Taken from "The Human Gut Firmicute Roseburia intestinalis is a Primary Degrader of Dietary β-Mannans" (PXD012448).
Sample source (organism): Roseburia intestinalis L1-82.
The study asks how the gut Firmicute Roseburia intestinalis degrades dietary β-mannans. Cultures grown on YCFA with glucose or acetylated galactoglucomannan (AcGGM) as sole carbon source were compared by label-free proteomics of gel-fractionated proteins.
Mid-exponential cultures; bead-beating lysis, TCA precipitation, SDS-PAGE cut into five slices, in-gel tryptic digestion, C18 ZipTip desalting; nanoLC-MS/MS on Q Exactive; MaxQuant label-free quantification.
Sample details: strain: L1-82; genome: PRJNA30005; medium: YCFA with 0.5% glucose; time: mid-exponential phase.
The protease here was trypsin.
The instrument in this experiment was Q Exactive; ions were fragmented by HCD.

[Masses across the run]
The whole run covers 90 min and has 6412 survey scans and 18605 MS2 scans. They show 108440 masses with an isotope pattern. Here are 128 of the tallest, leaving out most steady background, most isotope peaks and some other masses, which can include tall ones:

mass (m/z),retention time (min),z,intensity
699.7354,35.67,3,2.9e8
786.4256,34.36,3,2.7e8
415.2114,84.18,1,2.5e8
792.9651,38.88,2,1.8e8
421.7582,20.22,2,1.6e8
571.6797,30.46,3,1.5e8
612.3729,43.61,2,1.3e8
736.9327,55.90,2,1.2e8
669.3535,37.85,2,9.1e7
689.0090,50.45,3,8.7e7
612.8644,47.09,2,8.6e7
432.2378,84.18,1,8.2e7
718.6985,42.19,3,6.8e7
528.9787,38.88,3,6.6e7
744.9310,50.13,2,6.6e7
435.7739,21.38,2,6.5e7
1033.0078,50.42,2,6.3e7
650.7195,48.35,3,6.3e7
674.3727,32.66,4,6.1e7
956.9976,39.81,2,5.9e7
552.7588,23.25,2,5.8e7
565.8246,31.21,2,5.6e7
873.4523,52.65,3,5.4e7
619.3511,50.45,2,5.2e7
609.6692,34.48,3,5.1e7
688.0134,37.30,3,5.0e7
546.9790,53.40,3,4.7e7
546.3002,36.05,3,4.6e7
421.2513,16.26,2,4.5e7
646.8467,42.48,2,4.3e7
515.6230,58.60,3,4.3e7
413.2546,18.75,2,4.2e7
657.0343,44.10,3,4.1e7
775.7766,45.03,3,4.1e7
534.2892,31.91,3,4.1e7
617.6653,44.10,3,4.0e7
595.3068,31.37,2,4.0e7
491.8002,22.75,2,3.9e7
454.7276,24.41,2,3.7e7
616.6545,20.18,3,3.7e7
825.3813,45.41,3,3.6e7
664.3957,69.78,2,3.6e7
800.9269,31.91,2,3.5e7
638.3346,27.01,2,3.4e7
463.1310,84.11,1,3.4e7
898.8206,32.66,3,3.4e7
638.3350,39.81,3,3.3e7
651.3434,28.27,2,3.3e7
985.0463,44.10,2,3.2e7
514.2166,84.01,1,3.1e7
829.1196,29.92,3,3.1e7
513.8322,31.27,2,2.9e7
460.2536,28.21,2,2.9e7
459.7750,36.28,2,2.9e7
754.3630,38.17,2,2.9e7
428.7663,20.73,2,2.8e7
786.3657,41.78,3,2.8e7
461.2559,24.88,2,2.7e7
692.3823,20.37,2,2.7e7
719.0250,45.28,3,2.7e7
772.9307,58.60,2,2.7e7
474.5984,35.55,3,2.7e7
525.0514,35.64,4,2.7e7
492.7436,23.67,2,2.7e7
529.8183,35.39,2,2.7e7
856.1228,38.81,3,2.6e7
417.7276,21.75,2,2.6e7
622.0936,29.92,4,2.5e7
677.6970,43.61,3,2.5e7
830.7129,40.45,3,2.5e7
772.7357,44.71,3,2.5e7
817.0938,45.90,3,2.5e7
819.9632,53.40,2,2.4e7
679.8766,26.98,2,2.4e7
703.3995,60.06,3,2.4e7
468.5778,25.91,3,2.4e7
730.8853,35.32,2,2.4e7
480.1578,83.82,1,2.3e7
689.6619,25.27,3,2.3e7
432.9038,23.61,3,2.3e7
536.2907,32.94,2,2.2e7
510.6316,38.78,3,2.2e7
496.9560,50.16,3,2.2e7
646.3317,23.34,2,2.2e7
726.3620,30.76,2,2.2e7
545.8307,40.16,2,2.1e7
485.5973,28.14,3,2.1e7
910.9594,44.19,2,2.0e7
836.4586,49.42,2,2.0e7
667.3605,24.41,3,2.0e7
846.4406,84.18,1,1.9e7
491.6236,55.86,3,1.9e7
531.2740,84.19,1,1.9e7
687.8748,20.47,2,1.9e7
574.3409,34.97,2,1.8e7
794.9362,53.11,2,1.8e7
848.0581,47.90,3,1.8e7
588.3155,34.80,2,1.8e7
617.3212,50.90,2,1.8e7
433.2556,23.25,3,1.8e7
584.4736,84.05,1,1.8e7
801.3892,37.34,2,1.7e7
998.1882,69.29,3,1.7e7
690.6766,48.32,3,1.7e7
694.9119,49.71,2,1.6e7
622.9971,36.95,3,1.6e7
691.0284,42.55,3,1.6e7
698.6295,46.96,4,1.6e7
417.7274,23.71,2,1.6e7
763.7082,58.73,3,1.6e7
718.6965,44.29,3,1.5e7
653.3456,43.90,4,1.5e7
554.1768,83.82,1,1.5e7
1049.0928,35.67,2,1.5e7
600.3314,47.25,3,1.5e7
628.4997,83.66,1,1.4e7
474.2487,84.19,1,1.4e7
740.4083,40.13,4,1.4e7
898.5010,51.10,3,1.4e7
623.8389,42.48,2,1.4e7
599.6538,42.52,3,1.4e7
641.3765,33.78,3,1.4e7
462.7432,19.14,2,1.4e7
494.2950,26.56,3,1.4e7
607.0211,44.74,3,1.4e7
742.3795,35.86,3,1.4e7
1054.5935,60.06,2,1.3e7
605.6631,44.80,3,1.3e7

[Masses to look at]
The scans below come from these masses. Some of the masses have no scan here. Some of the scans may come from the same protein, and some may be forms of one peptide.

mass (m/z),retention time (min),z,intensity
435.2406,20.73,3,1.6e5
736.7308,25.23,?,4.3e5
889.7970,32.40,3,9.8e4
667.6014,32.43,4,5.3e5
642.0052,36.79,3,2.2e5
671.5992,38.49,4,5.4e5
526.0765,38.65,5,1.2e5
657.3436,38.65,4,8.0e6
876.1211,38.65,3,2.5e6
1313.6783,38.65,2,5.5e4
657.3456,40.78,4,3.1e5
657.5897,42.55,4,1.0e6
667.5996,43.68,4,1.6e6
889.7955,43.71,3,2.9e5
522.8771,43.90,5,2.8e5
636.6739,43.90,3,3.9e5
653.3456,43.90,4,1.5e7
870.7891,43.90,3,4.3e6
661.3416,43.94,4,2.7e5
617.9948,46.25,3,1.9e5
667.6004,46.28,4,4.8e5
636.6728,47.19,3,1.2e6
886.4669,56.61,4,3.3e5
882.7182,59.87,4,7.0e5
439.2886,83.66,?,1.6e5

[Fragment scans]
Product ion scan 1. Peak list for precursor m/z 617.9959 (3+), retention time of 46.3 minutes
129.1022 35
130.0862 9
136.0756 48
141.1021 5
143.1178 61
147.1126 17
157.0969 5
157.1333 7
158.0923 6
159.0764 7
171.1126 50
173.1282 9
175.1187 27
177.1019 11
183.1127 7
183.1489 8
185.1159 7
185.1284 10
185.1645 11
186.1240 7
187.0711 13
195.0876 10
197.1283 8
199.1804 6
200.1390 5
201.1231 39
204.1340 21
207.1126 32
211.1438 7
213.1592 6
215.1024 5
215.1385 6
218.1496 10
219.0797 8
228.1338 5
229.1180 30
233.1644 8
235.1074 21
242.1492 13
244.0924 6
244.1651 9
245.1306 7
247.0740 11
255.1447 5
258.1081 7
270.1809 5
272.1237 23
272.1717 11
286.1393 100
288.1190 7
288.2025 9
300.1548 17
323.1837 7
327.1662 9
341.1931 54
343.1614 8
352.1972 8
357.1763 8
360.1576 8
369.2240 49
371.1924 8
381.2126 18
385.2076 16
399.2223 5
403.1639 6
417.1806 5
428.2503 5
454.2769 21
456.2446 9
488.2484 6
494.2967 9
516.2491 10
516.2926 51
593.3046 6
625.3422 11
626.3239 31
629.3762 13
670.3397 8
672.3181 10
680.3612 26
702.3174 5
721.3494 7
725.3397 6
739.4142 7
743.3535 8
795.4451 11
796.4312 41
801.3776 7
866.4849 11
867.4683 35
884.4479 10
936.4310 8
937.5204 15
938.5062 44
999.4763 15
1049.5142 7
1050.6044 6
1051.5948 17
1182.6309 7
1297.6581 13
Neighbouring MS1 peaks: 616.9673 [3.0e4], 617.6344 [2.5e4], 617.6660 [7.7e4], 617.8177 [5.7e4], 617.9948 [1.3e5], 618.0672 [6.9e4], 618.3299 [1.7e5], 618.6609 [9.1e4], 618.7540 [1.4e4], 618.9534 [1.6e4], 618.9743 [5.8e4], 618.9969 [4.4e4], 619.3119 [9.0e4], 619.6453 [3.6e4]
Leading candidate: VADLGVDMLAAGIGN[Deamidated]IHGK
Confidence: 0.98
Fragment ions: 286.1393 = b3; 143.1178 = a2; 341.1931 = y3; 171.1126 = b2; 938.5062 = y10; 796.4312 = y8; 129.1022 = y1-H2O; 867.4683 = y9; 626.3239 = y6; 272.1237 = GVD internal; 204.1340 = y2; 454.2769 = y4; 381.2126 = b4-H2O; 1051.5948 = y11; 147.1126 = y1; 300.1548 = ADL internal; 385.2076 = DLGV internal; 242.1492 = AGI internal; 1297.6581 = y13; 456.2446 = b5; 130.0862 = y1-NH3; 670.3397 = b7; 360.1576 = DML internal; 357.1763 = ADLG internal; 343.1614 = GIGN[Deamidated] internal; 801.3776 = b8; 739.4142 = y7; 1182.6309 = y12; 186.1240 = y2-H2O; 323.1837 = y3-H2O; 403.1639 = GVDM internal; 228.1338 = GIG internal; 270.1809 = LGV internal; 428.2503 = a5; 399.2223 = b4

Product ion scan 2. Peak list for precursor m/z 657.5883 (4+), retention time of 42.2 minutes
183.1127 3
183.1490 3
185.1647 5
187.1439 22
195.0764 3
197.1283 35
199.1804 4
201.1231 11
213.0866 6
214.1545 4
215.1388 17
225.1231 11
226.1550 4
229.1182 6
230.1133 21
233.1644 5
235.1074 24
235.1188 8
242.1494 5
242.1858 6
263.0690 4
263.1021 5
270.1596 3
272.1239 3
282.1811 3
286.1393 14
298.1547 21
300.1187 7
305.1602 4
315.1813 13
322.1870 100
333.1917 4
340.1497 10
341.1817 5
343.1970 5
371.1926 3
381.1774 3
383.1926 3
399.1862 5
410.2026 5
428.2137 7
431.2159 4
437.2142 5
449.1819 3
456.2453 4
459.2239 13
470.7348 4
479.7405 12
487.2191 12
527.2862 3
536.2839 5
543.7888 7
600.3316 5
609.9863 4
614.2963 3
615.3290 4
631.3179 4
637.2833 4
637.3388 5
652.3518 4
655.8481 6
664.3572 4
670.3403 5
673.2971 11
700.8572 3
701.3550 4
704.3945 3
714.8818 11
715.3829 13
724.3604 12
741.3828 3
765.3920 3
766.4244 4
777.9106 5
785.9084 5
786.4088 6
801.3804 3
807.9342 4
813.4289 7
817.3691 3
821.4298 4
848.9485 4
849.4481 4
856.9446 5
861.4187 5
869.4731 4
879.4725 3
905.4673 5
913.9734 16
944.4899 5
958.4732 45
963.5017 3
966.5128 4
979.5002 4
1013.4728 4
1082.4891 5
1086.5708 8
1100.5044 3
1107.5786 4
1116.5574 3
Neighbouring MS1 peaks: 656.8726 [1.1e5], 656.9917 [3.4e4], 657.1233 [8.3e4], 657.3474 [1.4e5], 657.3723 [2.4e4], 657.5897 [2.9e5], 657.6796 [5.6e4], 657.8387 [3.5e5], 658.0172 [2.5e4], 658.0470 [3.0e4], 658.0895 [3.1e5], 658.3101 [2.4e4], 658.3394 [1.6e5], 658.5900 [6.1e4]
Leading candidate: VADLGVDM[Oxidation]LAAGIGNIHGKYPANWK with an M+1 precursor
Confidence: 0.20
Alternative assignments: VADLGVDMLAAGIGN[Deamidated]IH[Oxidation]GKYPANWK (0.05)
Fragment ions under the best match: 286.1393 = b3; 315.1813 = y2-H2O; 813.4289 = y15++; 670.3403 = b7; 777.9106 = y14++; 615.3290 = y5; 333.1917 = y2; 849.4481 = y16++ isotope; 456.2453 = b5; 848.9485 = y16++; 817.3691 = b8; 765.3920 = b23+++; 963.5017 = y8

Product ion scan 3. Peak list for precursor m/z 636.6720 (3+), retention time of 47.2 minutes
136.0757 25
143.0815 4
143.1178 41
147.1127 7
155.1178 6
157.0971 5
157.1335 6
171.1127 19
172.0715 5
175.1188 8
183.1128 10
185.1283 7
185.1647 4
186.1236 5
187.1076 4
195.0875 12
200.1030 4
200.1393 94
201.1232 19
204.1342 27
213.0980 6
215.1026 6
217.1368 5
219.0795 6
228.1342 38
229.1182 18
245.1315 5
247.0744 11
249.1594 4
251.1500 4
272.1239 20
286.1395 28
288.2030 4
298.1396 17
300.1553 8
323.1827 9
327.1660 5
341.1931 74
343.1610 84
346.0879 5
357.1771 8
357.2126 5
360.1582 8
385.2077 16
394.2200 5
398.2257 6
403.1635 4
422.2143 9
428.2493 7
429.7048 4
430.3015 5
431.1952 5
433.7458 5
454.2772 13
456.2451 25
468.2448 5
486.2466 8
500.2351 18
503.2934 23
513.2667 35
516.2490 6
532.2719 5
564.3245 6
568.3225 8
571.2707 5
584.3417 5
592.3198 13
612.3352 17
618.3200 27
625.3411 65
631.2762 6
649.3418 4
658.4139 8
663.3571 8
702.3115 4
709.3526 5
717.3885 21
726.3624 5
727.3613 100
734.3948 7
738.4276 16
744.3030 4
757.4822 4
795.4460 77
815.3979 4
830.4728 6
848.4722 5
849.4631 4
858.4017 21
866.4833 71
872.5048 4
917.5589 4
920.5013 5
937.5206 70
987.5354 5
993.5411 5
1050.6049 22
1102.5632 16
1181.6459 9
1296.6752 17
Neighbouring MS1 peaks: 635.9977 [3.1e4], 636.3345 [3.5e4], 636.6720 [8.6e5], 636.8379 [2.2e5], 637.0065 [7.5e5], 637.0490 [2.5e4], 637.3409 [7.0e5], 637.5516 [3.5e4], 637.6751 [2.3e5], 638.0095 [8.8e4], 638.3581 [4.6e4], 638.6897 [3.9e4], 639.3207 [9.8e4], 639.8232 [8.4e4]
Relative to scan 1, this peptide measures about 56.03 Da heavier. The peaks in common include scan 1's y1, y2, y3 and y4. Moved by the same mass: that scan's y7 to 795.4460 (y8 here).
Leading candidate: [Carbamidomethyl]-VADLGVDMLAAGIGNIHGK
Confidence: 0.90
Fragment ions: 727.3613 = b7; 200.1393 = a2; 343.1610 = b3; 795.4460 = y8; 341.1931 = y3; 866.4833 = y9; 937.5206 = y10; 625.3411 = y6; 143.1178 = LG-CO internal; 228.1342 = b2; 513.2667 = b5; 286.1395 = DLG internal; 204.1342 = y2; 456.2451 = b4; 1050.6049 = y11; 858.4017 = b8; 272.1239 = GVD internal; 201.1232 = DL-CO internal; 171.1127 = LG internal; 229.1182 = DL internal; 612.3352 = b6; 1296.6752 = y13; 385.2077 = DLGV internal; 738.4276 = y7; 454.2772 = y4; 195.0875 = HG internal; 247.0744 = DM internal; 422.2143 = GNIH internal; 323.1827 = y3-H2O; 1181.6459 = y12; 568.3225 = y5; 300.1553 = ADL internal; 360.1582 = DML internal; 357.1771 = ADLG internal; 428.2493 = a4; 147.1127 = y1; 185.1283 = LA internal; 398.2257 = y8++; 215.1026 = VD internal; 157.1335 = LA-CO internal; 219.0795 = DM-CO internal; 186.1236 = y2-H2O; 433.7458 = y9++; 172.0715 = GN internal; 431.1952 = DMLA internal; 157.0971 = b1; 709.3526 = b7-H2O; 584.3417 = a6; 217.1368 = ML-CO internal; 920.5013 = y10-NH3; 245.1315 = ML internal; 187.1076 = y2-NH3; 143.0815 = AA internal; 251.1500 = IH internal; 200.1030 = AAG internal; 849.4631 = y9-NH3; 403.1635 = GVDM internal

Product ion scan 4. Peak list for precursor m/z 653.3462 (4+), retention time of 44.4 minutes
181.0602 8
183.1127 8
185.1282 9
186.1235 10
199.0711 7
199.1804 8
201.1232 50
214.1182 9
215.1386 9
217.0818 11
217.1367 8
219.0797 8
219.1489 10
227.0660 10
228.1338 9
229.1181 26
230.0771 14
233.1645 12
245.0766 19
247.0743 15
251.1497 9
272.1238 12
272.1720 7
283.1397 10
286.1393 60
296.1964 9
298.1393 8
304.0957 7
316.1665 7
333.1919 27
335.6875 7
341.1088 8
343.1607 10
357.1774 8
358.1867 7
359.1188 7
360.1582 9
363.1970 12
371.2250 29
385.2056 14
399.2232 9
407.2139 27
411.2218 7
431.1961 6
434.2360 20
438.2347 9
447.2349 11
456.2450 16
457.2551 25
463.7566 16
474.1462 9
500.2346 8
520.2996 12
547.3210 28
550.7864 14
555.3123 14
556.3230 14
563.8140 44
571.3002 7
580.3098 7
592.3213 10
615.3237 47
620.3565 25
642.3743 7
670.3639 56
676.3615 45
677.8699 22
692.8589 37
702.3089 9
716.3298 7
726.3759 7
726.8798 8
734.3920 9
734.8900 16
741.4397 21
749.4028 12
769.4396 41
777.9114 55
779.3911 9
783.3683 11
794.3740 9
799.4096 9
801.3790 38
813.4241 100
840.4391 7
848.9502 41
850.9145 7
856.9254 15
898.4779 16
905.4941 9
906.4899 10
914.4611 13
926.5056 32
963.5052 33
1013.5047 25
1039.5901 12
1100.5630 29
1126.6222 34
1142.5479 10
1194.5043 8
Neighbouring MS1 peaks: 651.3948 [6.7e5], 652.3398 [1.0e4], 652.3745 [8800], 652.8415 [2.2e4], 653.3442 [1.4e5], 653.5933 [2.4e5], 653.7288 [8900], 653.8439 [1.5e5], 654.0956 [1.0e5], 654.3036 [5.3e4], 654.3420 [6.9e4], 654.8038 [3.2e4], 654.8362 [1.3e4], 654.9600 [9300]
Compared with scan 1, the neutral mass is about 758.39 Da heavier. Recurring here: scan 1's b3, b4, b5 and b8.
Leading candidate: VADLGVDMLAAGIGNIHGKYPANWK
Confidence: 0.99
Fragment ions: 813.4241 = y15++; 286.1393 = b3; 777.9114 = y14++; 615.3237 = y5; 848.9502 = y16++; 801.3790 = b8; 692.8589 = y12++; 963.5052 = y8; 1100.5630 = y9; 333.1919 = y2; 456.2450 = b5; 550.7864 = y9++; 555.3123 = b6; 385.2056 = DLGV internal; 914.4611 = b9; 272.1238 = GVD internal; 749.4028 = y13++; 783.3683 = b8-H2O; 447.2349 = y3; 906.4899 = y7; 283.1397 = PAN internal; 360.1582 = DML internal; 228.1338 = GIG internal; 905.4941 = y17++; 399.2232 = b4; 438.2347 = b5-H2O; 357.1774 = ADLG internal; 840.4391 = y16-NH3++; 316.1665 = y2-NH3; 431.1961 = DMLA internal

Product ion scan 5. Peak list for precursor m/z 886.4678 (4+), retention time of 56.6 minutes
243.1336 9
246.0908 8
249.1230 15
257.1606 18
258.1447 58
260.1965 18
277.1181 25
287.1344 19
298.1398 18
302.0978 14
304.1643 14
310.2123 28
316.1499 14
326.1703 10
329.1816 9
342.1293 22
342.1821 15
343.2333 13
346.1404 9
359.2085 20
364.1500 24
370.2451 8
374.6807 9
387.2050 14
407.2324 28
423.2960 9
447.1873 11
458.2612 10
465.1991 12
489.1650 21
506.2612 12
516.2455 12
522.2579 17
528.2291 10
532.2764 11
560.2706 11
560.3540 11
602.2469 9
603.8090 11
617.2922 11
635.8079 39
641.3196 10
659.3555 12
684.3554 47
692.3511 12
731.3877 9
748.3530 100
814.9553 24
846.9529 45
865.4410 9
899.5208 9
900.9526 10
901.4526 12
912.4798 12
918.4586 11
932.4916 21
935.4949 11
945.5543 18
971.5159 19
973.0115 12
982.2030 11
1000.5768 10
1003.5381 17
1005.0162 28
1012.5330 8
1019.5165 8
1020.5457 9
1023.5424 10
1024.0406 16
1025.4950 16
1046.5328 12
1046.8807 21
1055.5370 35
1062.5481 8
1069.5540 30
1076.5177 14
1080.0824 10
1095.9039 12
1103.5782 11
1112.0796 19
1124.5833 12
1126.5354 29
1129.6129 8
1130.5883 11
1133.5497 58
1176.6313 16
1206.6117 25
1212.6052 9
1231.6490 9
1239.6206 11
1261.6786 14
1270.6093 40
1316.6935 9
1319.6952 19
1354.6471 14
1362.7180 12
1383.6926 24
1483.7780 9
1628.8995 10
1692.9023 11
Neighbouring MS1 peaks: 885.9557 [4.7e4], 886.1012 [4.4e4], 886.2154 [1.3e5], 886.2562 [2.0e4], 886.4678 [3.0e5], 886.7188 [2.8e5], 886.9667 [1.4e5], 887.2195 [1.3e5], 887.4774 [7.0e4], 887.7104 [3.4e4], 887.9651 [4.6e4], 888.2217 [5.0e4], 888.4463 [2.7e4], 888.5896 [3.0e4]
Leading candidate: GLSFETLDSIQKLTGQMPLVLHGGTGIPEDM[Oxidation]IK with an M+1 precursor
Confidence: 0.98
Fragment ions: 748.3530 = y6; 258.1447 = b3; 1133.5497 = y11; 684.3554 = y6-CH4SO; 846.9529 = y16++; 1270.6093 = y12; 635.8079 = y12++; 1055.5370 = y20++; 1069.5540 = y11-CH4SO; 407.2324 = y3; 310.2123 = PLV internal; 1005.0162 = y19++; 277.1181 = FE internal; 1206.6117 = y12-CH4SO; 814.9553 = y16-CH4SO++; 364.1500 = SFE internal; 1383.6926 = y13; 342.1293 = PED internal; 489.1650 = PEDM[Oxidation] internal; 1112.0796 = y21++; 287.1344 = TGQ internal; 1319.6952 = b12; 298.1398 = LDS-H2O internal; 260.1965 = y2; 257.1606 = QK internal; 1003.5381 = y28+++; 522.2579 = y4; 1024.0406 = y20-CH4SO++ isotope; 249.1230 = FE-CO internal; 342.1821 = MPL internal; 316.1499 = LDS internal; 387.2050 = b4-H2O; 343.2333 = y3-CH4SO; 465.1991 = SFET internal; 516.2455 = b5-H2O; 912.4798 = y17++; 1124.5833 = y31+++; 973.0115 = y19-CH4SO++; 692.3511 = y13++; 918.4586 = y8; 603.8090 = y12-CH4SO++; 560.3540 = PLVLH internal; 617.2922 = b6-H2O; 1692.9023 = y16; 1628.8995 = y16-CH4SO; 1080.0824 = b20++; 1023.5424 = y20-CH4SO++; 458.2612 = y4-CH4SO; 1231.6490 = y23-NH3++; 602.2469 = PEDM[Oxidation]I internal; 346.1404 = SFE-H2O internal; 374.6807 = y6++; 423.2960 = PLVL internal; 329.1816 = SIQ internal; 370.2451 = IQK internal; 1012.5330 = y10-CH4SO; 1019.5165 = y9

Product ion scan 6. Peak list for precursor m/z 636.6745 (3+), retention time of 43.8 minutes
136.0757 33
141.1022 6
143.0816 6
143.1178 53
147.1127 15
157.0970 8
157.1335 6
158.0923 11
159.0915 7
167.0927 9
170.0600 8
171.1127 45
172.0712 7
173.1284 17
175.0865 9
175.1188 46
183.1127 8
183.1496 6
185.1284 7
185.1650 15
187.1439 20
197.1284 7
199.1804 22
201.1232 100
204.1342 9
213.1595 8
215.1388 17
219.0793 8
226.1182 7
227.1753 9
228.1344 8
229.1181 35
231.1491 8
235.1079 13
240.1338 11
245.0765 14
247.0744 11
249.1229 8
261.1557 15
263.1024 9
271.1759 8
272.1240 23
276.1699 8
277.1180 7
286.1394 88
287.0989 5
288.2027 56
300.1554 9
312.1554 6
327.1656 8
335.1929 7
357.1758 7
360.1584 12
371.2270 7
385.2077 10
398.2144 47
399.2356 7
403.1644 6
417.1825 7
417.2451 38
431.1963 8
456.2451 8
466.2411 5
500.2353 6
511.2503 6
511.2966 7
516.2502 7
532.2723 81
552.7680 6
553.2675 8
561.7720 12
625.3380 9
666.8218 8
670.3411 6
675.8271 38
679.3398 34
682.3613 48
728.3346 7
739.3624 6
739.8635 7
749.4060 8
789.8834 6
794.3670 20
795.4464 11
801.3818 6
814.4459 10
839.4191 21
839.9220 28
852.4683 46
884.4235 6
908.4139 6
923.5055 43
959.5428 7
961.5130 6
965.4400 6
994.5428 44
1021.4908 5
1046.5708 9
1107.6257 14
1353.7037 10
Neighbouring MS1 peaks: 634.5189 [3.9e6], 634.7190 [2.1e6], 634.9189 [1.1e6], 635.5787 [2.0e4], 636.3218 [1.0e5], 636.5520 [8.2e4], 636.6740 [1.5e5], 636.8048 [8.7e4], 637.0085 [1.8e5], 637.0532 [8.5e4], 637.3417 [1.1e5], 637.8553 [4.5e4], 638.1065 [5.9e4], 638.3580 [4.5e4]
Leading candidate: VADLGVDMLAAGIGNIHGK[Carbamidomethyl]
Confidence: 0.35
Alternative assignments: VADLGVDMLAAGIGNIH[Carbamidomethyl]GK (0.35)
Fragment ions under the best match: 286.1394 = b3; 143.1178 = a2; 682.3613 = y6; 398.2144 = y3; 852.4683 = y8; 171.1127 = b2; 994.5428 = y10; 923.5055 = y9; 272.1240 = GVD internal; 261.1557 = y2; 1107.6257 = y11; 360.1584 = DML internal; 795.4464 = y7; 385.2077 = DLGV internal; 1353.7037 = y13; 300.1554 = ADL internal; 204.1342 = y1; 625.3380 = y5; 431.1963 = DMLA internal; 456.2451 = b5; 228.1344 = GIG internal; 357.1758 = ADLG internal; 511.2966 = y4; 801.3818 = b8; 403.1644 = GVDM internal; 670.3411 = b7

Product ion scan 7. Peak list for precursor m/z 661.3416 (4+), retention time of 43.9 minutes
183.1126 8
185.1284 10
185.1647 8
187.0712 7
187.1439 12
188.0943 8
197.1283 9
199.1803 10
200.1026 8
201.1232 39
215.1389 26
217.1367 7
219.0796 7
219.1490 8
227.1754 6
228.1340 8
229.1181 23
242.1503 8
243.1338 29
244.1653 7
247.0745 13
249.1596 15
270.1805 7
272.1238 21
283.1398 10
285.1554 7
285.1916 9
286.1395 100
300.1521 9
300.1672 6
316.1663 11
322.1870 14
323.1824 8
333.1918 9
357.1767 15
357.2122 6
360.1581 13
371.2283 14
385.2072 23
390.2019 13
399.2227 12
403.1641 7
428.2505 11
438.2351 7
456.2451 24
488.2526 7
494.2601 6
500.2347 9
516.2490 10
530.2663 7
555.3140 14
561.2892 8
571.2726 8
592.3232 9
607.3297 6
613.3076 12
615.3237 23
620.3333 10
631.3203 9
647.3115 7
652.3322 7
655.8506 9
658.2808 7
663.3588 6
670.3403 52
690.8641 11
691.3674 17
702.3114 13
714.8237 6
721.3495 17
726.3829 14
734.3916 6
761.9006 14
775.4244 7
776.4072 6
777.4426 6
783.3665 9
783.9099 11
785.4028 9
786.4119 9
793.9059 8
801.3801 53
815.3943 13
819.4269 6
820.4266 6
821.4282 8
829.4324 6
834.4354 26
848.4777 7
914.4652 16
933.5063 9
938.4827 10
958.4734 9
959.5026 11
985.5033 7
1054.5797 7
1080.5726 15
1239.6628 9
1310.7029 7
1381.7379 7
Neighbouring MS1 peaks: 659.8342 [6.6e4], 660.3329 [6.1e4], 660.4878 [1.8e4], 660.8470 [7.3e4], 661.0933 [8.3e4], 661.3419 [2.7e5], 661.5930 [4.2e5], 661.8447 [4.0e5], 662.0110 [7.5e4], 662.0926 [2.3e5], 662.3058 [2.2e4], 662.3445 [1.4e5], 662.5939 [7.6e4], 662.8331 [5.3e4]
Leading candidate: unknown

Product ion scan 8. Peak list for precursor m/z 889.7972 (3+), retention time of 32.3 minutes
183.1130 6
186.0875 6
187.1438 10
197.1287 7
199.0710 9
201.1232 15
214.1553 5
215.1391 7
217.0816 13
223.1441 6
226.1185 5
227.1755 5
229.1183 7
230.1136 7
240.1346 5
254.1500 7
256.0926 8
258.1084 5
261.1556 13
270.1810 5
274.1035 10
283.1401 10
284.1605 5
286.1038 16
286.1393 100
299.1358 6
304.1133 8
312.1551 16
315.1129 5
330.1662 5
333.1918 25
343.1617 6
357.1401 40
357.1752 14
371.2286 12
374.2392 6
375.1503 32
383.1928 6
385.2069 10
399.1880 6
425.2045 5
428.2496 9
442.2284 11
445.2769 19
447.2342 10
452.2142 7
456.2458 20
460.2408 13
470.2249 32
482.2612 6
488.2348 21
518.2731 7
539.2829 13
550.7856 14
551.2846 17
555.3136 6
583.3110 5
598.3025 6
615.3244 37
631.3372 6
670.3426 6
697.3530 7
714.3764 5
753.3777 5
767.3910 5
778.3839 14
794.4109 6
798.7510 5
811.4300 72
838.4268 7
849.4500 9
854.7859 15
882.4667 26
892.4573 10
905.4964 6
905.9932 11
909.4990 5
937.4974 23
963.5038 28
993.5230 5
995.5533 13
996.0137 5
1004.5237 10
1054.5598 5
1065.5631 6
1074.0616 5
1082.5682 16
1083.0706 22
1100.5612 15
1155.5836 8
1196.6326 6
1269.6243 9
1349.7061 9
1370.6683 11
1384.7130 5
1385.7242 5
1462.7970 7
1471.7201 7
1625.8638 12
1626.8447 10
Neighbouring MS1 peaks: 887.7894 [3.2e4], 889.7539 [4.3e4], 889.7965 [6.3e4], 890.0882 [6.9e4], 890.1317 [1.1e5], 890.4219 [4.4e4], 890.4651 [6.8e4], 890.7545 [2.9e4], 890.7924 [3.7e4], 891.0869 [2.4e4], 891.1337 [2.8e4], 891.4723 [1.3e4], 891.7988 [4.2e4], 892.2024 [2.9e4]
Leading candidate: no reliable match

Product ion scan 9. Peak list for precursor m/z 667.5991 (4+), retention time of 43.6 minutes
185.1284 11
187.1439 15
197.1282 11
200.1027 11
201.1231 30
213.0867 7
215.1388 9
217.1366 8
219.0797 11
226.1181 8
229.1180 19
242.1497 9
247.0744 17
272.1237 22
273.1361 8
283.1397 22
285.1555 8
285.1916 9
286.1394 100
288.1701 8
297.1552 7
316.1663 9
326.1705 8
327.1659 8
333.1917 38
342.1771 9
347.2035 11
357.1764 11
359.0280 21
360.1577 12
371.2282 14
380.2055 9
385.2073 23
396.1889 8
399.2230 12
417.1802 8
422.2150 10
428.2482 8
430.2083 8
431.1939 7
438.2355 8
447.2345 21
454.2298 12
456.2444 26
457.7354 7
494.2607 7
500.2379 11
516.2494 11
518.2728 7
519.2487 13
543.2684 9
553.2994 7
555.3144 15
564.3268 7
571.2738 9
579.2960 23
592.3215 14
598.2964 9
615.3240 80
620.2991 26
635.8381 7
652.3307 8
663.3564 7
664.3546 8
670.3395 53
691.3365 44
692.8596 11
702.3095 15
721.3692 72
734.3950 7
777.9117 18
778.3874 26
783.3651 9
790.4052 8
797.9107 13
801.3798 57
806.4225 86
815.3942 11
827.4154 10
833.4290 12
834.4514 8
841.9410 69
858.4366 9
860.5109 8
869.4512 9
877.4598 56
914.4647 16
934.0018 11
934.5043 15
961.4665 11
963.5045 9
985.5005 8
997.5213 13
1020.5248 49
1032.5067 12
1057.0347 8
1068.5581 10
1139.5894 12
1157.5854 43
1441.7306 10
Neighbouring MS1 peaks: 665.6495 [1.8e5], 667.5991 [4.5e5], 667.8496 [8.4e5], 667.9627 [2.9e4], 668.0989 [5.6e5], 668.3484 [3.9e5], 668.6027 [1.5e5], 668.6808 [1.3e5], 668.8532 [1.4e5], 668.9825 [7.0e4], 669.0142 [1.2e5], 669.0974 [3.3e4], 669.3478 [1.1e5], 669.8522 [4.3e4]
Against scan 4, this peptide measures about 57.01 Da heavier. The peaks in common include scan 4's b4, b5, b6, b8, b9, y2, y3 and y5. Shifted by that mass, divided by the ion's charge: scan 4's y7 to 963.5045, y8 to 1020.5248, y9 to 1157.5854, y9++ to 579.2960, y12++ to 721.3692.
Leading candidate: VADLGVDMLAAGIGNIHGK[Carbamidomethyl]YPANWK
Confidence: 0.90
Fragment ions: 286.1394 = b3; 806.4225 = y14++; 615.3240 = y5; 721.3692 = y12++; 841.9410 = y15++; 801.3798 = b8; 877.4598 = y16++; 670.3395 = b7; 1020.5248 = y8; 1157.5854 = y9; 333.1917 = y2; 201.1231 = DL-CO internal; 456.2444 = b5; 778.3874 = y6; 579.2960 = y9++; 385.2073 = DLGV internal; 272.1237 = GVD internal; 283.1397 = PAN internal; 447.2345 = y3; 229.1180 = DL internal; 777.9117 = y13++; 247.0744 = DM internal; 914.4647 = b9; 934.5043 = y17++ isotope; 555.3144 = b6; 371.2282 = a4; 797.9107 = y14-NH3++; 833.4290 = y15-NH3++; 399.2230 = b4; 360.1577 = DML internal; 934.0018 = y17++; 692.8596 = y11++; 219.0797 = DM-CO internal; 357.1764 = ADLG internal; 200.1027 = AAG internal; 185.1284 = LA internal; 422.2150 = GNIH internal; 1441.7306 = y12; 598.2964 = y5-NH3; 342.1771 = GIGN internal; 963.5045 = y7; 543.2684 = HGK[Carbamidomethyl]Y internal; 380.2055 = HGK[Carbamidomethyl] internal; 242.1497 = AGI internal; 783.3651 = b8-H2O; 316.1663 = y2-NH3; 1057.0347 = y19++; 438.2355 = b5-H2O; 430.2083 = y3-NH3; 285.1555 = IGN internal; 428.2482 = a5; 652.3307 = b7-H2O; 985.5005 = b10; 518.2728 = y4; 431.1939 = DMLA internal; 635.8381 = y10++

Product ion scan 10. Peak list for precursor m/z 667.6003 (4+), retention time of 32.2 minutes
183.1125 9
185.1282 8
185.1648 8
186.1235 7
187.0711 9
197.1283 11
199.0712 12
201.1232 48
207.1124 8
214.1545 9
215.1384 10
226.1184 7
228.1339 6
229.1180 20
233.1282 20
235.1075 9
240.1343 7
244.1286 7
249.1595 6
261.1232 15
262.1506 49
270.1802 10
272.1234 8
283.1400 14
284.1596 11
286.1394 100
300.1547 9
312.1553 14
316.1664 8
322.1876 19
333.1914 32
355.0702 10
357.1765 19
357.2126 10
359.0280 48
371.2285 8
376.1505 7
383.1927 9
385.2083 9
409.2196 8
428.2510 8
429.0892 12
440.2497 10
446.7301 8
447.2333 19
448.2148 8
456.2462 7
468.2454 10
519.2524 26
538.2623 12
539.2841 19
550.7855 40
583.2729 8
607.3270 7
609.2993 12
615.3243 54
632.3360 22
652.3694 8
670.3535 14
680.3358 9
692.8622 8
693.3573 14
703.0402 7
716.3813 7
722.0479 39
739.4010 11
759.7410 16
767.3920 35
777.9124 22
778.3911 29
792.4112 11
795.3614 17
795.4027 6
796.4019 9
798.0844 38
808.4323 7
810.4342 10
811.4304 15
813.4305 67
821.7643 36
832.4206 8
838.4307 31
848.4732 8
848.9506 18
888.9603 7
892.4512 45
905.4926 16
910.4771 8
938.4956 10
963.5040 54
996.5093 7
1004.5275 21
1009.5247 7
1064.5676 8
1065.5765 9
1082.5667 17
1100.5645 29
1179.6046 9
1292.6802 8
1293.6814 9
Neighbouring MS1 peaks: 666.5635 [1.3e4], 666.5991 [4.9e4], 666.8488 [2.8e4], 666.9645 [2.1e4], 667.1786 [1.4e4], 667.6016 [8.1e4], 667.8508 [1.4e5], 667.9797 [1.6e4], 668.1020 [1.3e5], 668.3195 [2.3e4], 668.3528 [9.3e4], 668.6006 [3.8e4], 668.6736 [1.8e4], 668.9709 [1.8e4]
Leading candidate: VADLGVDM[Carbamidomethyl]LAAGIGNIHGKYPANWK
Confidence: 0.35
Alternative assignments: VADLGVD[Carbamidomethyl]MLAAGIGNIHGKYPANWK (0.15); [Carbamidomethyl]-VADLGVDMLAAGIGNIHGKYPANWK (0.10)
Fragment ions under the best match: 286.1394 = b3; 813.4305 = y15++; 615.3243 = y5; 963.5040 = y8; 550.7855 = y9++; 333.1914 = y2; 778.3911 = y6; 1100.5645 = y9; 777.9124 = y14++; 447.2333 = y3; 357.1765 = ADLG internal; 848.9506 = y16++; 905.4926 = y17++; 283.1400 = PAN internal; 270.1802 = LGV internal; 385.2083 = DLGV internal; 300.1547 = ADL internal; 316.1664 = y2-NH3; 272.1234 = GVD internal; 692.8622 = y12++; 428.2510 = a5; 456.2462 = b5; 607.3270 = y10++; 228.1339 = GIG internal

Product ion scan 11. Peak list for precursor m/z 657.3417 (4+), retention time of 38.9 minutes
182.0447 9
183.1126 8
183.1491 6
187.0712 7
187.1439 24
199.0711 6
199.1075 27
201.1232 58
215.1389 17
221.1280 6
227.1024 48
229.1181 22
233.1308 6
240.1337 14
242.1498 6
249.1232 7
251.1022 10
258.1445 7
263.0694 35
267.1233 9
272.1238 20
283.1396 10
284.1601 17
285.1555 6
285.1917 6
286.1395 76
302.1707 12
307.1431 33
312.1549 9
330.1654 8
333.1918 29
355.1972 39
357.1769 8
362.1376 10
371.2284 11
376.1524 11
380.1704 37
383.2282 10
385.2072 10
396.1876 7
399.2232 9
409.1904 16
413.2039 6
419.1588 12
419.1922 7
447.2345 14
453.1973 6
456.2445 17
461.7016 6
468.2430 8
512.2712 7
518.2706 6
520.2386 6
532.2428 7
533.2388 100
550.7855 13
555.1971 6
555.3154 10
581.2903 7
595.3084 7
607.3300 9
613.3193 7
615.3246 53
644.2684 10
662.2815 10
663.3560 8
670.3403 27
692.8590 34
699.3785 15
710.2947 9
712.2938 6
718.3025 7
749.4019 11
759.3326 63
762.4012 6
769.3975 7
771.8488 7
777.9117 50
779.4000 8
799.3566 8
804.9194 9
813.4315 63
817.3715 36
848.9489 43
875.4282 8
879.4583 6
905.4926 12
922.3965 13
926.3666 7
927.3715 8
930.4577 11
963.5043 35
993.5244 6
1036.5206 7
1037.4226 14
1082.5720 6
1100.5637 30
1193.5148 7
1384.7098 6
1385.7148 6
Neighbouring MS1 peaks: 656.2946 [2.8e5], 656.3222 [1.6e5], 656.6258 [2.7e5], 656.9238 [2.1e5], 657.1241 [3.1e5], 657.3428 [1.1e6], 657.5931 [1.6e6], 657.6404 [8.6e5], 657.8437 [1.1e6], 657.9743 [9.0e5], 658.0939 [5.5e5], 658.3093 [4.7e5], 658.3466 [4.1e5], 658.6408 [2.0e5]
Against scan 4, the neutral mass is about 15.98 Da heavier. Recurring here: scan 4's y9, y9++, y12++, y13++, y14++, y15++, y16++ and y17++. Moved by the same mass: scan 4's b8 to 817.3715, b9 to 930.4577.
Leading candidate: VADLGVDM[Oxidation]LAAGIGNIHGKYPANWK
Confidence: 0.99
Fragment ions: 286.1395 = b3; 813.4315 = y15++; 615.3246 = y5; 777.9117 = y14++; 848.9489 = y16++; 817.3715 = b8; 963.5043 = y8; 692.8590 = y12++; 1100.5637 = y9; 333.1918 = y2; 670.3403 = b7; 272.1238 = GVD internal; 456.2445 = b5; 447.2345 = y3; 550.7855 = y9++; 905.4926 = y17++; 419.1588 = GVDM[Oxidation] internal; 749.4019 = y13++; 376.1524 = DM[Oxidation]L internal; 930.4577 = b9; 371.2284 = a4; 385.2072 = DLGV internal; 555.3154 = b6; 283.1396 = PAN internal; 362.1376 = VDM[Oxidation] internal; 804.9194 = y15-NH3++; 607.3300 = y10++; 399.2232 = b4; 357.1769 = ADLG internal; 1036.5206 = y19++; 258.1445 = a3; 769.3975 = y14-NH3++; 285.1555 = IGN internal; 1385.7148 = y12 isotope; 1384.7098 = y12; 242.1498 = AGI internal; 518.2706 = y4

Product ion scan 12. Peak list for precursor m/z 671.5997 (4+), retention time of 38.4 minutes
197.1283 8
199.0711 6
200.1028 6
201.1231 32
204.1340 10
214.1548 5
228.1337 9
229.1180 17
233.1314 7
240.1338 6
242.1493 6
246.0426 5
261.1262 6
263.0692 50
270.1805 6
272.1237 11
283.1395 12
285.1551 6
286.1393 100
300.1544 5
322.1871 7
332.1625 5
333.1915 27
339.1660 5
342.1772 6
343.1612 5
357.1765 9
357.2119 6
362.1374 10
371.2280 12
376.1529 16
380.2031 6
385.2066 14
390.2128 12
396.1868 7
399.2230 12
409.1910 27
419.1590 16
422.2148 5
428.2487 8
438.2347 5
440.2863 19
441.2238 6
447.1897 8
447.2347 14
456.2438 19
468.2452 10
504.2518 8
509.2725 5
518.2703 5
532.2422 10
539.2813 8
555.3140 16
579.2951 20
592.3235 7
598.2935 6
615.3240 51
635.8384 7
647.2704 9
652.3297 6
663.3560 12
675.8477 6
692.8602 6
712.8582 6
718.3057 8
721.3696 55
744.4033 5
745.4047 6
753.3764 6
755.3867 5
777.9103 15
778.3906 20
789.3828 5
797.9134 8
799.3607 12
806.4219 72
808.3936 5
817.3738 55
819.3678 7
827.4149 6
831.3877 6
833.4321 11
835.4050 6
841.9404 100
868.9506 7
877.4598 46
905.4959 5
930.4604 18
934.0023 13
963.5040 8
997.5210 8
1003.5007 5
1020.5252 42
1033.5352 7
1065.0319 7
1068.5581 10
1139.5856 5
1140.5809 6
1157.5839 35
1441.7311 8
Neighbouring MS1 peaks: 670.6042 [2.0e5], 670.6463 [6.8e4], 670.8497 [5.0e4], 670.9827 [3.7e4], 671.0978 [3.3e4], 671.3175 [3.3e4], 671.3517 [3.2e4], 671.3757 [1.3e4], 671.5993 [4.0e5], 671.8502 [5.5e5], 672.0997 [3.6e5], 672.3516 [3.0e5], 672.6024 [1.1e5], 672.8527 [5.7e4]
Relative to scan 11, the neutral mass is about 57.03 Da heavier. Shared peaks include scan 11's b5, b6, b8, b9, y2, y3, y4 and y5. Shifted by that mass, divided by the ion's charge: scan 11's y8 to 1020.5252, y9 to 1157.5839, y9++ to 579.2951, y10++ to 635.8384, y12 to 1441.7311.
Leading candidate: VADLGVDM[Oxidation]LAAGIGNIHGK[Carbamidomethyl]YPANWK
Confidence: 0.75
Fragment ions: 841.9404 = y15++; 286.1393 = b3; 806.4219 = y14++; 721.3696 = y12++; 817.3738 = b8; 615.3240 = y5; 263.0692 = DM[Oxidation] internal; 877.4598 = y16++; 1020.5252 = y8; 1157.5839 = y9; 201.1231 = DL-CO internal; 333.1915 = y2; 579.2951 = y9++; 778.3906 = y6; 456.2438 = b5; 930.4604 = b9; 229.1180 = DL internal; 376.1529 = DM[Oxidation]L internal; 419.1590 = GVDM[Oxidation] internal; 555.3140 = b6; 777.9103 = y13++; 447.2347 = y3; 385.2066 = DLGV internal; 934.0023 = y17++; 371.2280 = a4; 799.3607 = b8-H2O; 283.1395 = PAN internal; 399.2230 = b4; 272.1237 = GVD internal; 833.4321 = y15-NH3++; 362.1374 = VDM[Oxidation] internal; 357.1765 = ADLG internal; 228.1337 = NI internal; 428.2487 = a5; 797.9134 = y14-NH3++; 1441.7311 = y12; 447.1897 = DM[Oxidation]LA internal; 963.5040 = y7; 635.8384 = y10++; 233.1314 = M[Oxidation]L-CO internal; 1065.0319 = y19++; 868.9506 = y16-NH3++; 753.3764 = b8-CH4SO; 200.1028 = AAG internal; 342.1772 = GIGN internal; 261.1262 = M[Oxidation]L internal; 598.2935 = y5-NH3; 692.8602 = y11++; 380.2031 = HGK[Carbamidomethyl] internal; 285.1551 = IGN internal; 242.1493 = AGI internal; 712.8582 = y12-NH3++; 270.1805 = LGV internal; 652.3297 = b7-H2O; 300.1544 = ADL internal; 438.2347 = b5-H2O; 789.3828 = a8; 332.1625 = M[Oxidation]LA internal; 422.2148 = GNIH internal; 518.2703 = y4; 1003.5007 = y8-NH3

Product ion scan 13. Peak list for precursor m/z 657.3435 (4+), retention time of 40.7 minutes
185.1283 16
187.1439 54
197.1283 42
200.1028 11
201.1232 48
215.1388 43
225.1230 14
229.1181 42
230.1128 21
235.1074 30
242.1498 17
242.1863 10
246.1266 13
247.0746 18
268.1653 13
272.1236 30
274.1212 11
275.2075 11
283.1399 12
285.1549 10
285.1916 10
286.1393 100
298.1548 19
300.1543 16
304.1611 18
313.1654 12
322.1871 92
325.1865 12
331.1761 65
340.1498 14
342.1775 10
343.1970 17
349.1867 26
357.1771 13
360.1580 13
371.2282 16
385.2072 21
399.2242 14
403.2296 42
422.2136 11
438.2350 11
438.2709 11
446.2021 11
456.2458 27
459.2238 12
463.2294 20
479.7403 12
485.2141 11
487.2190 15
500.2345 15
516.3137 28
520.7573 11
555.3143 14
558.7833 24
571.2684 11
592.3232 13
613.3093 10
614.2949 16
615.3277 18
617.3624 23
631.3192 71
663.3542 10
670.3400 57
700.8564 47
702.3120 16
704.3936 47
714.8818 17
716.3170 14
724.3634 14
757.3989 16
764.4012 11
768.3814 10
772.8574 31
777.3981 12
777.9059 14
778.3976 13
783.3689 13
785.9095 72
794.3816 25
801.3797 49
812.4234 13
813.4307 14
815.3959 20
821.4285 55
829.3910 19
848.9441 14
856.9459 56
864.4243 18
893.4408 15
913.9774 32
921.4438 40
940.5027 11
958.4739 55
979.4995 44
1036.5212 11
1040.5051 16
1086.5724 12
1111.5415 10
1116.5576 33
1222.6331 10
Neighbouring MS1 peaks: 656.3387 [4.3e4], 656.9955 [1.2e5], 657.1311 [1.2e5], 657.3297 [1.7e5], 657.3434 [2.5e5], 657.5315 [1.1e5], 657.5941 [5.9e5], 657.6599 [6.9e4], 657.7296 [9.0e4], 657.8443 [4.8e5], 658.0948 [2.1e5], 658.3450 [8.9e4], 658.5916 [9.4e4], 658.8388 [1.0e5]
Same precursor as scan 11, but 2 min later. A modification may sit on another residue here, which would move the fragments between the two sites. Recurring here: scan 11's b3, b4, b5, b6, b7 and y19++.
Leading candidate: VADLGVDMLAAGIGNIHGKYPANW[Oxidation]K
Confidence: 0.99
Fragment ions: 286.1393 = b3; 785.9095 = y14++; 631.3192 = y5; 331.1761 = y2-H2O; 670.3400 = b7; 856.9459 = y16++; 821.4285 = y15++; 801.3797 = b8; 700.8564 = y12++; 979.4995 = y8; 1116.5576 = y9; 272.1236 = GVD internal; 456.2458 = b5; 349.1867 = y2; 794.3816 = y6; 558.7833 = y9++; 385.2072 = DLGV internal; 463.2294 = y3; 615.3277 = y10++; 242.1498 = AGI internal; 757.3989 = y13++; 371.2282 = a4; 300.1543 = ADL internal; 614.2949 = y5-NH3; 555.3143 = b6; 399.2242 = b4; 777.9059 = y14-NH3++ isotope; 360.1580 = DML internal; 357.1771 = ADLG internal; 783.3689 = b8-H2O; 459.2238 = VDML internal; 777.3981 = y14-NH3++; 283.1399 = PAN internal; 422.2136 = GNIH internal; 446.2021 = y3-NH3; 1036.5212 = y19++; 485.2141 = PANW[Oxidation] internal; 438.2350 = b5-H2O; 200.1028 = AAG internal; 285.1549 = IGN internal; 342.1775 = GIGN internal

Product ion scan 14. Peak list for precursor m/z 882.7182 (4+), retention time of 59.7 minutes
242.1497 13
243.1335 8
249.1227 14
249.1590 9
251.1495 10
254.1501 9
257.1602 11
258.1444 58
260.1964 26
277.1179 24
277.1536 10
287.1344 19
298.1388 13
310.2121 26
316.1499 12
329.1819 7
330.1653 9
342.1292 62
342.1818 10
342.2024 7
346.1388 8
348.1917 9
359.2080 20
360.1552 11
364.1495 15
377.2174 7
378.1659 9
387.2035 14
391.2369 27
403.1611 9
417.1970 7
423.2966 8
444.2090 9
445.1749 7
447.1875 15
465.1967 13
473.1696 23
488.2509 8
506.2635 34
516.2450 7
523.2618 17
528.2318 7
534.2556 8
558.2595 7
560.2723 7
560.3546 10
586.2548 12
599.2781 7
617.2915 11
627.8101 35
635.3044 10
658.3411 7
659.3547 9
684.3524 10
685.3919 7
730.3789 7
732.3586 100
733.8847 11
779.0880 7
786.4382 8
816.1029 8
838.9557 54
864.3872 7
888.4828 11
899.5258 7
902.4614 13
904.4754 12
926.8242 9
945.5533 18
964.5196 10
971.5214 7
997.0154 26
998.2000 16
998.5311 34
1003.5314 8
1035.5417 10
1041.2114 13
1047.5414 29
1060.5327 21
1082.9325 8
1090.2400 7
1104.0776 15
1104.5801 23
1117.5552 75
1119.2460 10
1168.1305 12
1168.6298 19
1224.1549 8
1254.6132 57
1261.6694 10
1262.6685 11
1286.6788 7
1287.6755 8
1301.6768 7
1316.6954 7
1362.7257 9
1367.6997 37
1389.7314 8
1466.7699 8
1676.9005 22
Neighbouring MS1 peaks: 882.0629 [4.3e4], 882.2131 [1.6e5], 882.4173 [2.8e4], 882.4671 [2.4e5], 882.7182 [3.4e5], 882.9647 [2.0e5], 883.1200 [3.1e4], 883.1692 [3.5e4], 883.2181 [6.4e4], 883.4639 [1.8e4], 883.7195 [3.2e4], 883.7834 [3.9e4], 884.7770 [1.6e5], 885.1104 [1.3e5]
Leading candidate: GLSFETLDSIQKLTGQMPLVLHGGTGIPEDMIK with an M+2 precursor
Confidence: 0.98
Fragment ions: 732.3586 = y6; 1117.5552 = y11; 342.1292 = PED internal; 258.1444 = b3; 1254.6132 = y12; 838.9557 = y16++; 1367.6997 = y13; 627.8101 = y12++; 998.5311 = y28+++ isotope; 506.2635 = y4; 1047.5414 = y20++; 391.2369 = y3; 310.2121 = PLV internal; 997.0154 = y19++; 260.1964 = y2; 277.1179 = FE internal; 1104.5801 = y21++ isotope; 473.1696 = PEDM internal; 1676.9005 = y16; 1060.5327 = y10; 1168.6298 = y22++ isotope; 287.1344 = TGQ internal; 998.2000 = y28+++; 1104.0776 = y21++; 364.1495 = SFE internal; 387.2035 = b4-H2O; 249.1227 = FE-CO internal; 298.1388 = LDS-H2O internal; 902.4614 = y8; 1041.2114 = y29+++; 465.1967 = SFET internal; 242.1497 = IQ internal; 316.1499 = LDS internal; 904.4754 = y17++; 586.2548 = PEDMI internal; 1168.1305 = y22++; 733.8847 = y14++; 360.1552 = FET-H2O internal; 617.2915 = b6-H2O; 257.1602 = QK internal; 888.4828 = y25+++; 1119.2460 = y31+++; 560.3546 = PLVLH internal; 251.1495 = LH internal; 964.5196 = b28+++; 635.3044 = b6; 684.3524 = y13++; 342.1818 = MPL internal; 330.1653 = TLD internal; 926.8242 = y26+++; 378.1659 = FET internal; 348.1917 = LSF internal; 444.2090 = DSIQ internal; 423.2966 = PLVL internal; 534.2556 = b5; 1466.7699 = y14; 346.1388 = SFE-H2O internal; 1389.7314 = y26++; 488.2509 = y4-H2O; 417.1970 = TLDS internal; 329.1819 = SIQ internal; 1090.2400 = y30+++; 730.3789 = b7-H2O; 516.2450 = b5-H2O; 1301.6768 = b12-H2O; 779.0880 = y22+++

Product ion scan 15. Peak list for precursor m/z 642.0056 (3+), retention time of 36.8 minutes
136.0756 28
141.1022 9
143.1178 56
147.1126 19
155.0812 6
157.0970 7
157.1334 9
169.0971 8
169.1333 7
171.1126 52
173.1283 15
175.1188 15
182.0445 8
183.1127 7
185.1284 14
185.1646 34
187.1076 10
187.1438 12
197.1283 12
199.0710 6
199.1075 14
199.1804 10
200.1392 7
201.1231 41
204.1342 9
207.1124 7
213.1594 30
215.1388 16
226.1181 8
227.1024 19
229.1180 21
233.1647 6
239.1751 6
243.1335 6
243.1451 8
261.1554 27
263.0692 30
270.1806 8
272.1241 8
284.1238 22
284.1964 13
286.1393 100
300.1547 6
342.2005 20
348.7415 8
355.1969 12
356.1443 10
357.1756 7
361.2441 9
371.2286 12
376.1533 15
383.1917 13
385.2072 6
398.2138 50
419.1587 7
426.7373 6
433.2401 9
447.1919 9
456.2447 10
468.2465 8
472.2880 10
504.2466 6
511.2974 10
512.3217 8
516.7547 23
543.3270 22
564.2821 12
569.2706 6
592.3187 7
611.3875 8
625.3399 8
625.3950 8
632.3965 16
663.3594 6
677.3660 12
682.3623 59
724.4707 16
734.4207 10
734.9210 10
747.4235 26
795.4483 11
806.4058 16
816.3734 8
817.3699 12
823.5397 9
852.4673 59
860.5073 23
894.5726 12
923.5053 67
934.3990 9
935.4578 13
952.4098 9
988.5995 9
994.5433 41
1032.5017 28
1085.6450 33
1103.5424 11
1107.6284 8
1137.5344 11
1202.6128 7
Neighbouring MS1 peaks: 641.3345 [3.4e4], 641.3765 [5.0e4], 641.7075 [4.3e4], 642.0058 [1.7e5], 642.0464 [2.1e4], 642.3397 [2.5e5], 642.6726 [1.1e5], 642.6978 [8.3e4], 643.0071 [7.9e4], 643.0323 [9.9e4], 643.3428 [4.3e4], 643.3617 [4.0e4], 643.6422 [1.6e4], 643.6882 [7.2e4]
Against scan 11, this peptide measures about 702.34 Da lighter. Shared peaks include that scan's b3, b5 and b8. Moved by the same mass, divided by the ion's charge: that scan's y8 to 261.1554 (y2 here), y9 to 398.2138 (y3 here), y12 to 682.3623 (y6 here), y14++ to 426.7373 (y8++ here).
Leading candidate: VADLGVDM[Oxidation]LAAGIGNIHGK[Carbamidomethyl]
Confidence: 0.70
Alternative assignments: VADLGVDM[Oxidation]LAAGIGNIH[Carbamidomethyl]GK (0.05)
Fragment ions under the best match: 286.1393 = b3; 923.5053 = y9; 852.4673 = y8; 682.3623 = y6; 143.1178 = a2; 171.1126 = b2; 398.2138 = y3; 994.5433 = y10; 261.1554 = y2; 376.1533 = DM[Oxidation]L internal; 817.3699 = b8; 795.4483 = y7; 456.2447 = b5; 511.2974 = y4; 187.1076 = y1-NH3; 204.1342 = y1; 447.1919 = DM[Oxidation]LA internal; 270.1806 = LGV internal; 272.1241 = GVD internal; 243.1451 = y2-H2O; 1107.6284 = y11; 625.3399 = y5; 357.1756 = ADLG internal; 419.1587 = GVDM[Oxidation] internal; 385.2072 = DLGV internal; 426.7373 = y8++; 300.1547 = ADL internal

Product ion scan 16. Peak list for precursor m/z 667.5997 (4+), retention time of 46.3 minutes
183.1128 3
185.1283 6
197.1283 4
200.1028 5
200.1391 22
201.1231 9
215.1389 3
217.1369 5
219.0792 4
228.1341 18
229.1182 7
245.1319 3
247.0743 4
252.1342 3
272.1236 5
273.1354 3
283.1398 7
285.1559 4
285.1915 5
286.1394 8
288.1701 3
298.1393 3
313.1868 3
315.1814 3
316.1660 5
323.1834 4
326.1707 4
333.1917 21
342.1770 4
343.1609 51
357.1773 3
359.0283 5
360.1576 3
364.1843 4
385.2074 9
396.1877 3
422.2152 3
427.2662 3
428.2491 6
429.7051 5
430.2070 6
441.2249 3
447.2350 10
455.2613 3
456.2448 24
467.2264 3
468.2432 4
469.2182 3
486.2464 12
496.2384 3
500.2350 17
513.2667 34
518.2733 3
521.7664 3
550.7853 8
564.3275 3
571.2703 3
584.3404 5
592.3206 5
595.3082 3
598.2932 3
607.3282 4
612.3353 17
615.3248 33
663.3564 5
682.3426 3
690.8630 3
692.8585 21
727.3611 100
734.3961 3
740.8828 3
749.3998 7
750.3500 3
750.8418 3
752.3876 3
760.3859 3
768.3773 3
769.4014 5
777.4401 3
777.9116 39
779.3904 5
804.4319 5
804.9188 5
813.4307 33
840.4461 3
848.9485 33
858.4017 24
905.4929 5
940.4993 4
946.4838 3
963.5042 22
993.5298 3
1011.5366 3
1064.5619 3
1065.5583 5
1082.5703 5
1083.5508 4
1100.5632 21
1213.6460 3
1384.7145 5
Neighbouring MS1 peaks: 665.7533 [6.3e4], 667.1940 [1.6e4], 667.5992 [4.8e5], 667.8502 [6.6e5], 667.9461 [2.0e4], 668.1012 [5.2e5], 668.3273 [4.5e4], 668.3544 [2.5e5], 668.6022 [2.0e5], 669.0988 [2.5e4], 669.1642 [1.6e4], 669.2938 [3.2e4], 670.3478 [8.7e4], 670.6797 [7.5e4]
Same precursor as scan 9, but 3 min later. A modification may sit on another residue here, which would move the fragments between the two sites. Recurring here: scan 9's y2, y3, y4 and y5.
Leading candidate: [Carbamidomethyl]-VADLGVDMLAAGIGNIHGKYPANWK
Confidence: 0.75
Fragment ions: 727.3611 = b7; 343.1609 = b3; 777.9116 = y14++; 513.2667 = b5; 848.9485 = y16++; 615.3248 = y5; 813.4307 = y15++; 456.2448 = b4; 858.4017 = b8; 963.5042 = y8; 200.1391 = a2; 1100.5632 = y9; 692.8585 = y12++; 333.1917 = y2; 228.1341 = b2; 612.3353 = b6; 486.2464 = HGKY internal; 447.2350 = y3; 385.2074 = DLGV internal; 201.1231 = DL-CO internal; 286.1394 = DLG internal; 550.7853 = y9++; 229.1182 = DL internal; 749.3998 = y13++; 283.1398 = PAN internal; 428.2491 = a4; 185.1283 = LA internal; 430.2070 = y3-NH3; 905.4929 = y17++; 200.1028 = AAG internal; 272.1236 = GVD internal; 1384.7145 = y12; 804.9188 = y15-NH3++; 316.1660 = y2-NH3; 769.4014 = y14-NH3++; 217.1369 = ML-CO internal; 584.3404 = a6; 607.3282 = y10++; 247.0743 = DM internal; 323.1834 = HGK internal; 219.0792 = DM-CO internal; 342.1770 = GIGN internal; 285.1559 = IGN internal; 1213.6460 = y10; 422.2152 = GNIH internal; 469.2182 = PANW internal; 518.2733 = y4; 313.1868 = LAAG internal; 357.1773 = ADLG internal; 245.1319 = ML internal; 598.2932 = y5-NH3; 946.4838 = y8-NH3; 360.1576 = DML internal; 740.8828 = y13-NH3++; 315.1814 = y2-H2O

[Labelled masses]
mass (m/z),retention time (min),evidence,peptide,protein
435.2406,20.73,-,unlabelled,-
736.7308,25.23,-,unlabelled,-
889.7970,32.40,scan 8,unlabelled,-
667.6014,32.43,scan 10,VADLGVDM[Carbamidomethyl]LAAGIGNIHGKYPANWK (only a guess),"fba, if the peptide is right"
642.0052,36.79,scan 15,VADLGVDM[Oxidation]LAAGIGNIHGK[Carbamidomethyl] (uncertain),"fba, if the peptide is right"
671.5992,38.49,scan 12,VADLGVDM[Oxidation]LAAGIGNIHGK[Carbamidomethyl]YPANWK (uncertain),"fba, if the peptide is right"
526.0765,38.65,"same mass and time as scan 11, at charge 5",VADLGVDM[Oxidation]LAAGIGNIHGKYPANWK,fba
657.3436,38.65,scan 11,VADLGVDM[Oxidation]LAAGIGNIHGKYPANWK,fba
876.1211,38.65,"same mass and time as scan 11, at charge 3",VADLGVDM[Oxidation]LAAGIGNIHGKYPANWK,fba
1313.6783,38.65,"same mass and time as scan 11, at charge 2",VADLGVDM[Oxidation]LAAGIGNIHGKYPANWK,fba
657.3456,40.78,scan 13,VADLGVDMLAAGIGNIHGKYPANW[Oxidation]K,fba
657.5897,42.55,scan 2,VADLGVDM[Oxidation]LAAGIGNIHGKYPANWK with an M+1 precursor (only a guess),"fba, if the peptide is right"
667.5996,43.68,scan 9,VADLGVDMLAAGIGNIHGK[Carbamidomethyl]YPANWK,fba
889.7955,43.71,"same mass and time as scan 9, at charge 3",VADLGVDMLAAGIGNIHGK[Carbamidomethyl]YPANWK,fba
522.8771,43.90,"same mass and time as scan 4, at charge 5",VADLGVDMLAAGIGNIHGKYPANWK,fba
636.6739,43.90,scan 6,VADLGVDMLAAGIGNIHGK[Carbamidomethyl] (only a guess),"fba, if the peptide is right"
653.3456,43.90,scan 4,VADLGVDMLAAGIGNIHGKYPANWK,fba
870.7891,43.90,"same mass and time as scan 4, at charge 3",VADLGVDMLAAGIGNIHGKYPANWK,fba
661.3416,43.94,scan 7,unlabelled,-
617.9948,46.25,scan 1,VADLGVDMLAAGIGN[Deamidated]IHGK,fba
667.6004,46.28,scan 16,[Carbamidomethyl]-VADLGVDMLAAGIGNIHGKYPANWK (uncertain),"fba, if the peptide is right"
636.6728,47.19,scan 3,[Carbamidomethyl]-VADLGVDMLAAGIGNIHGK,fba
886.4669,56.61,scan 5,GLSFETLDSIQKLTGQMPLVLHGGTGIPEDM[Oxidation]IK with an M+1 precursor,fba
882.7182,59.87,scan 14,GLSFETLDSIQKLTGQMPLVLHGGTGIPEDMIK with an M+2 precursor,fba
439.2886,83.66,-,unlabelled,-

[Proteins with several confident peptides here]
- Scans 1, 3, 4, 5, 9, 11, 13 and 14: 3 peptides of Fructose-1,6-bisphosphate aldolase, class II (fba, C7G5D8). These scans cover residues 161-218 of its 288 residues. Scans 2, 6, 10, 12, 15 and 16 may belong here too.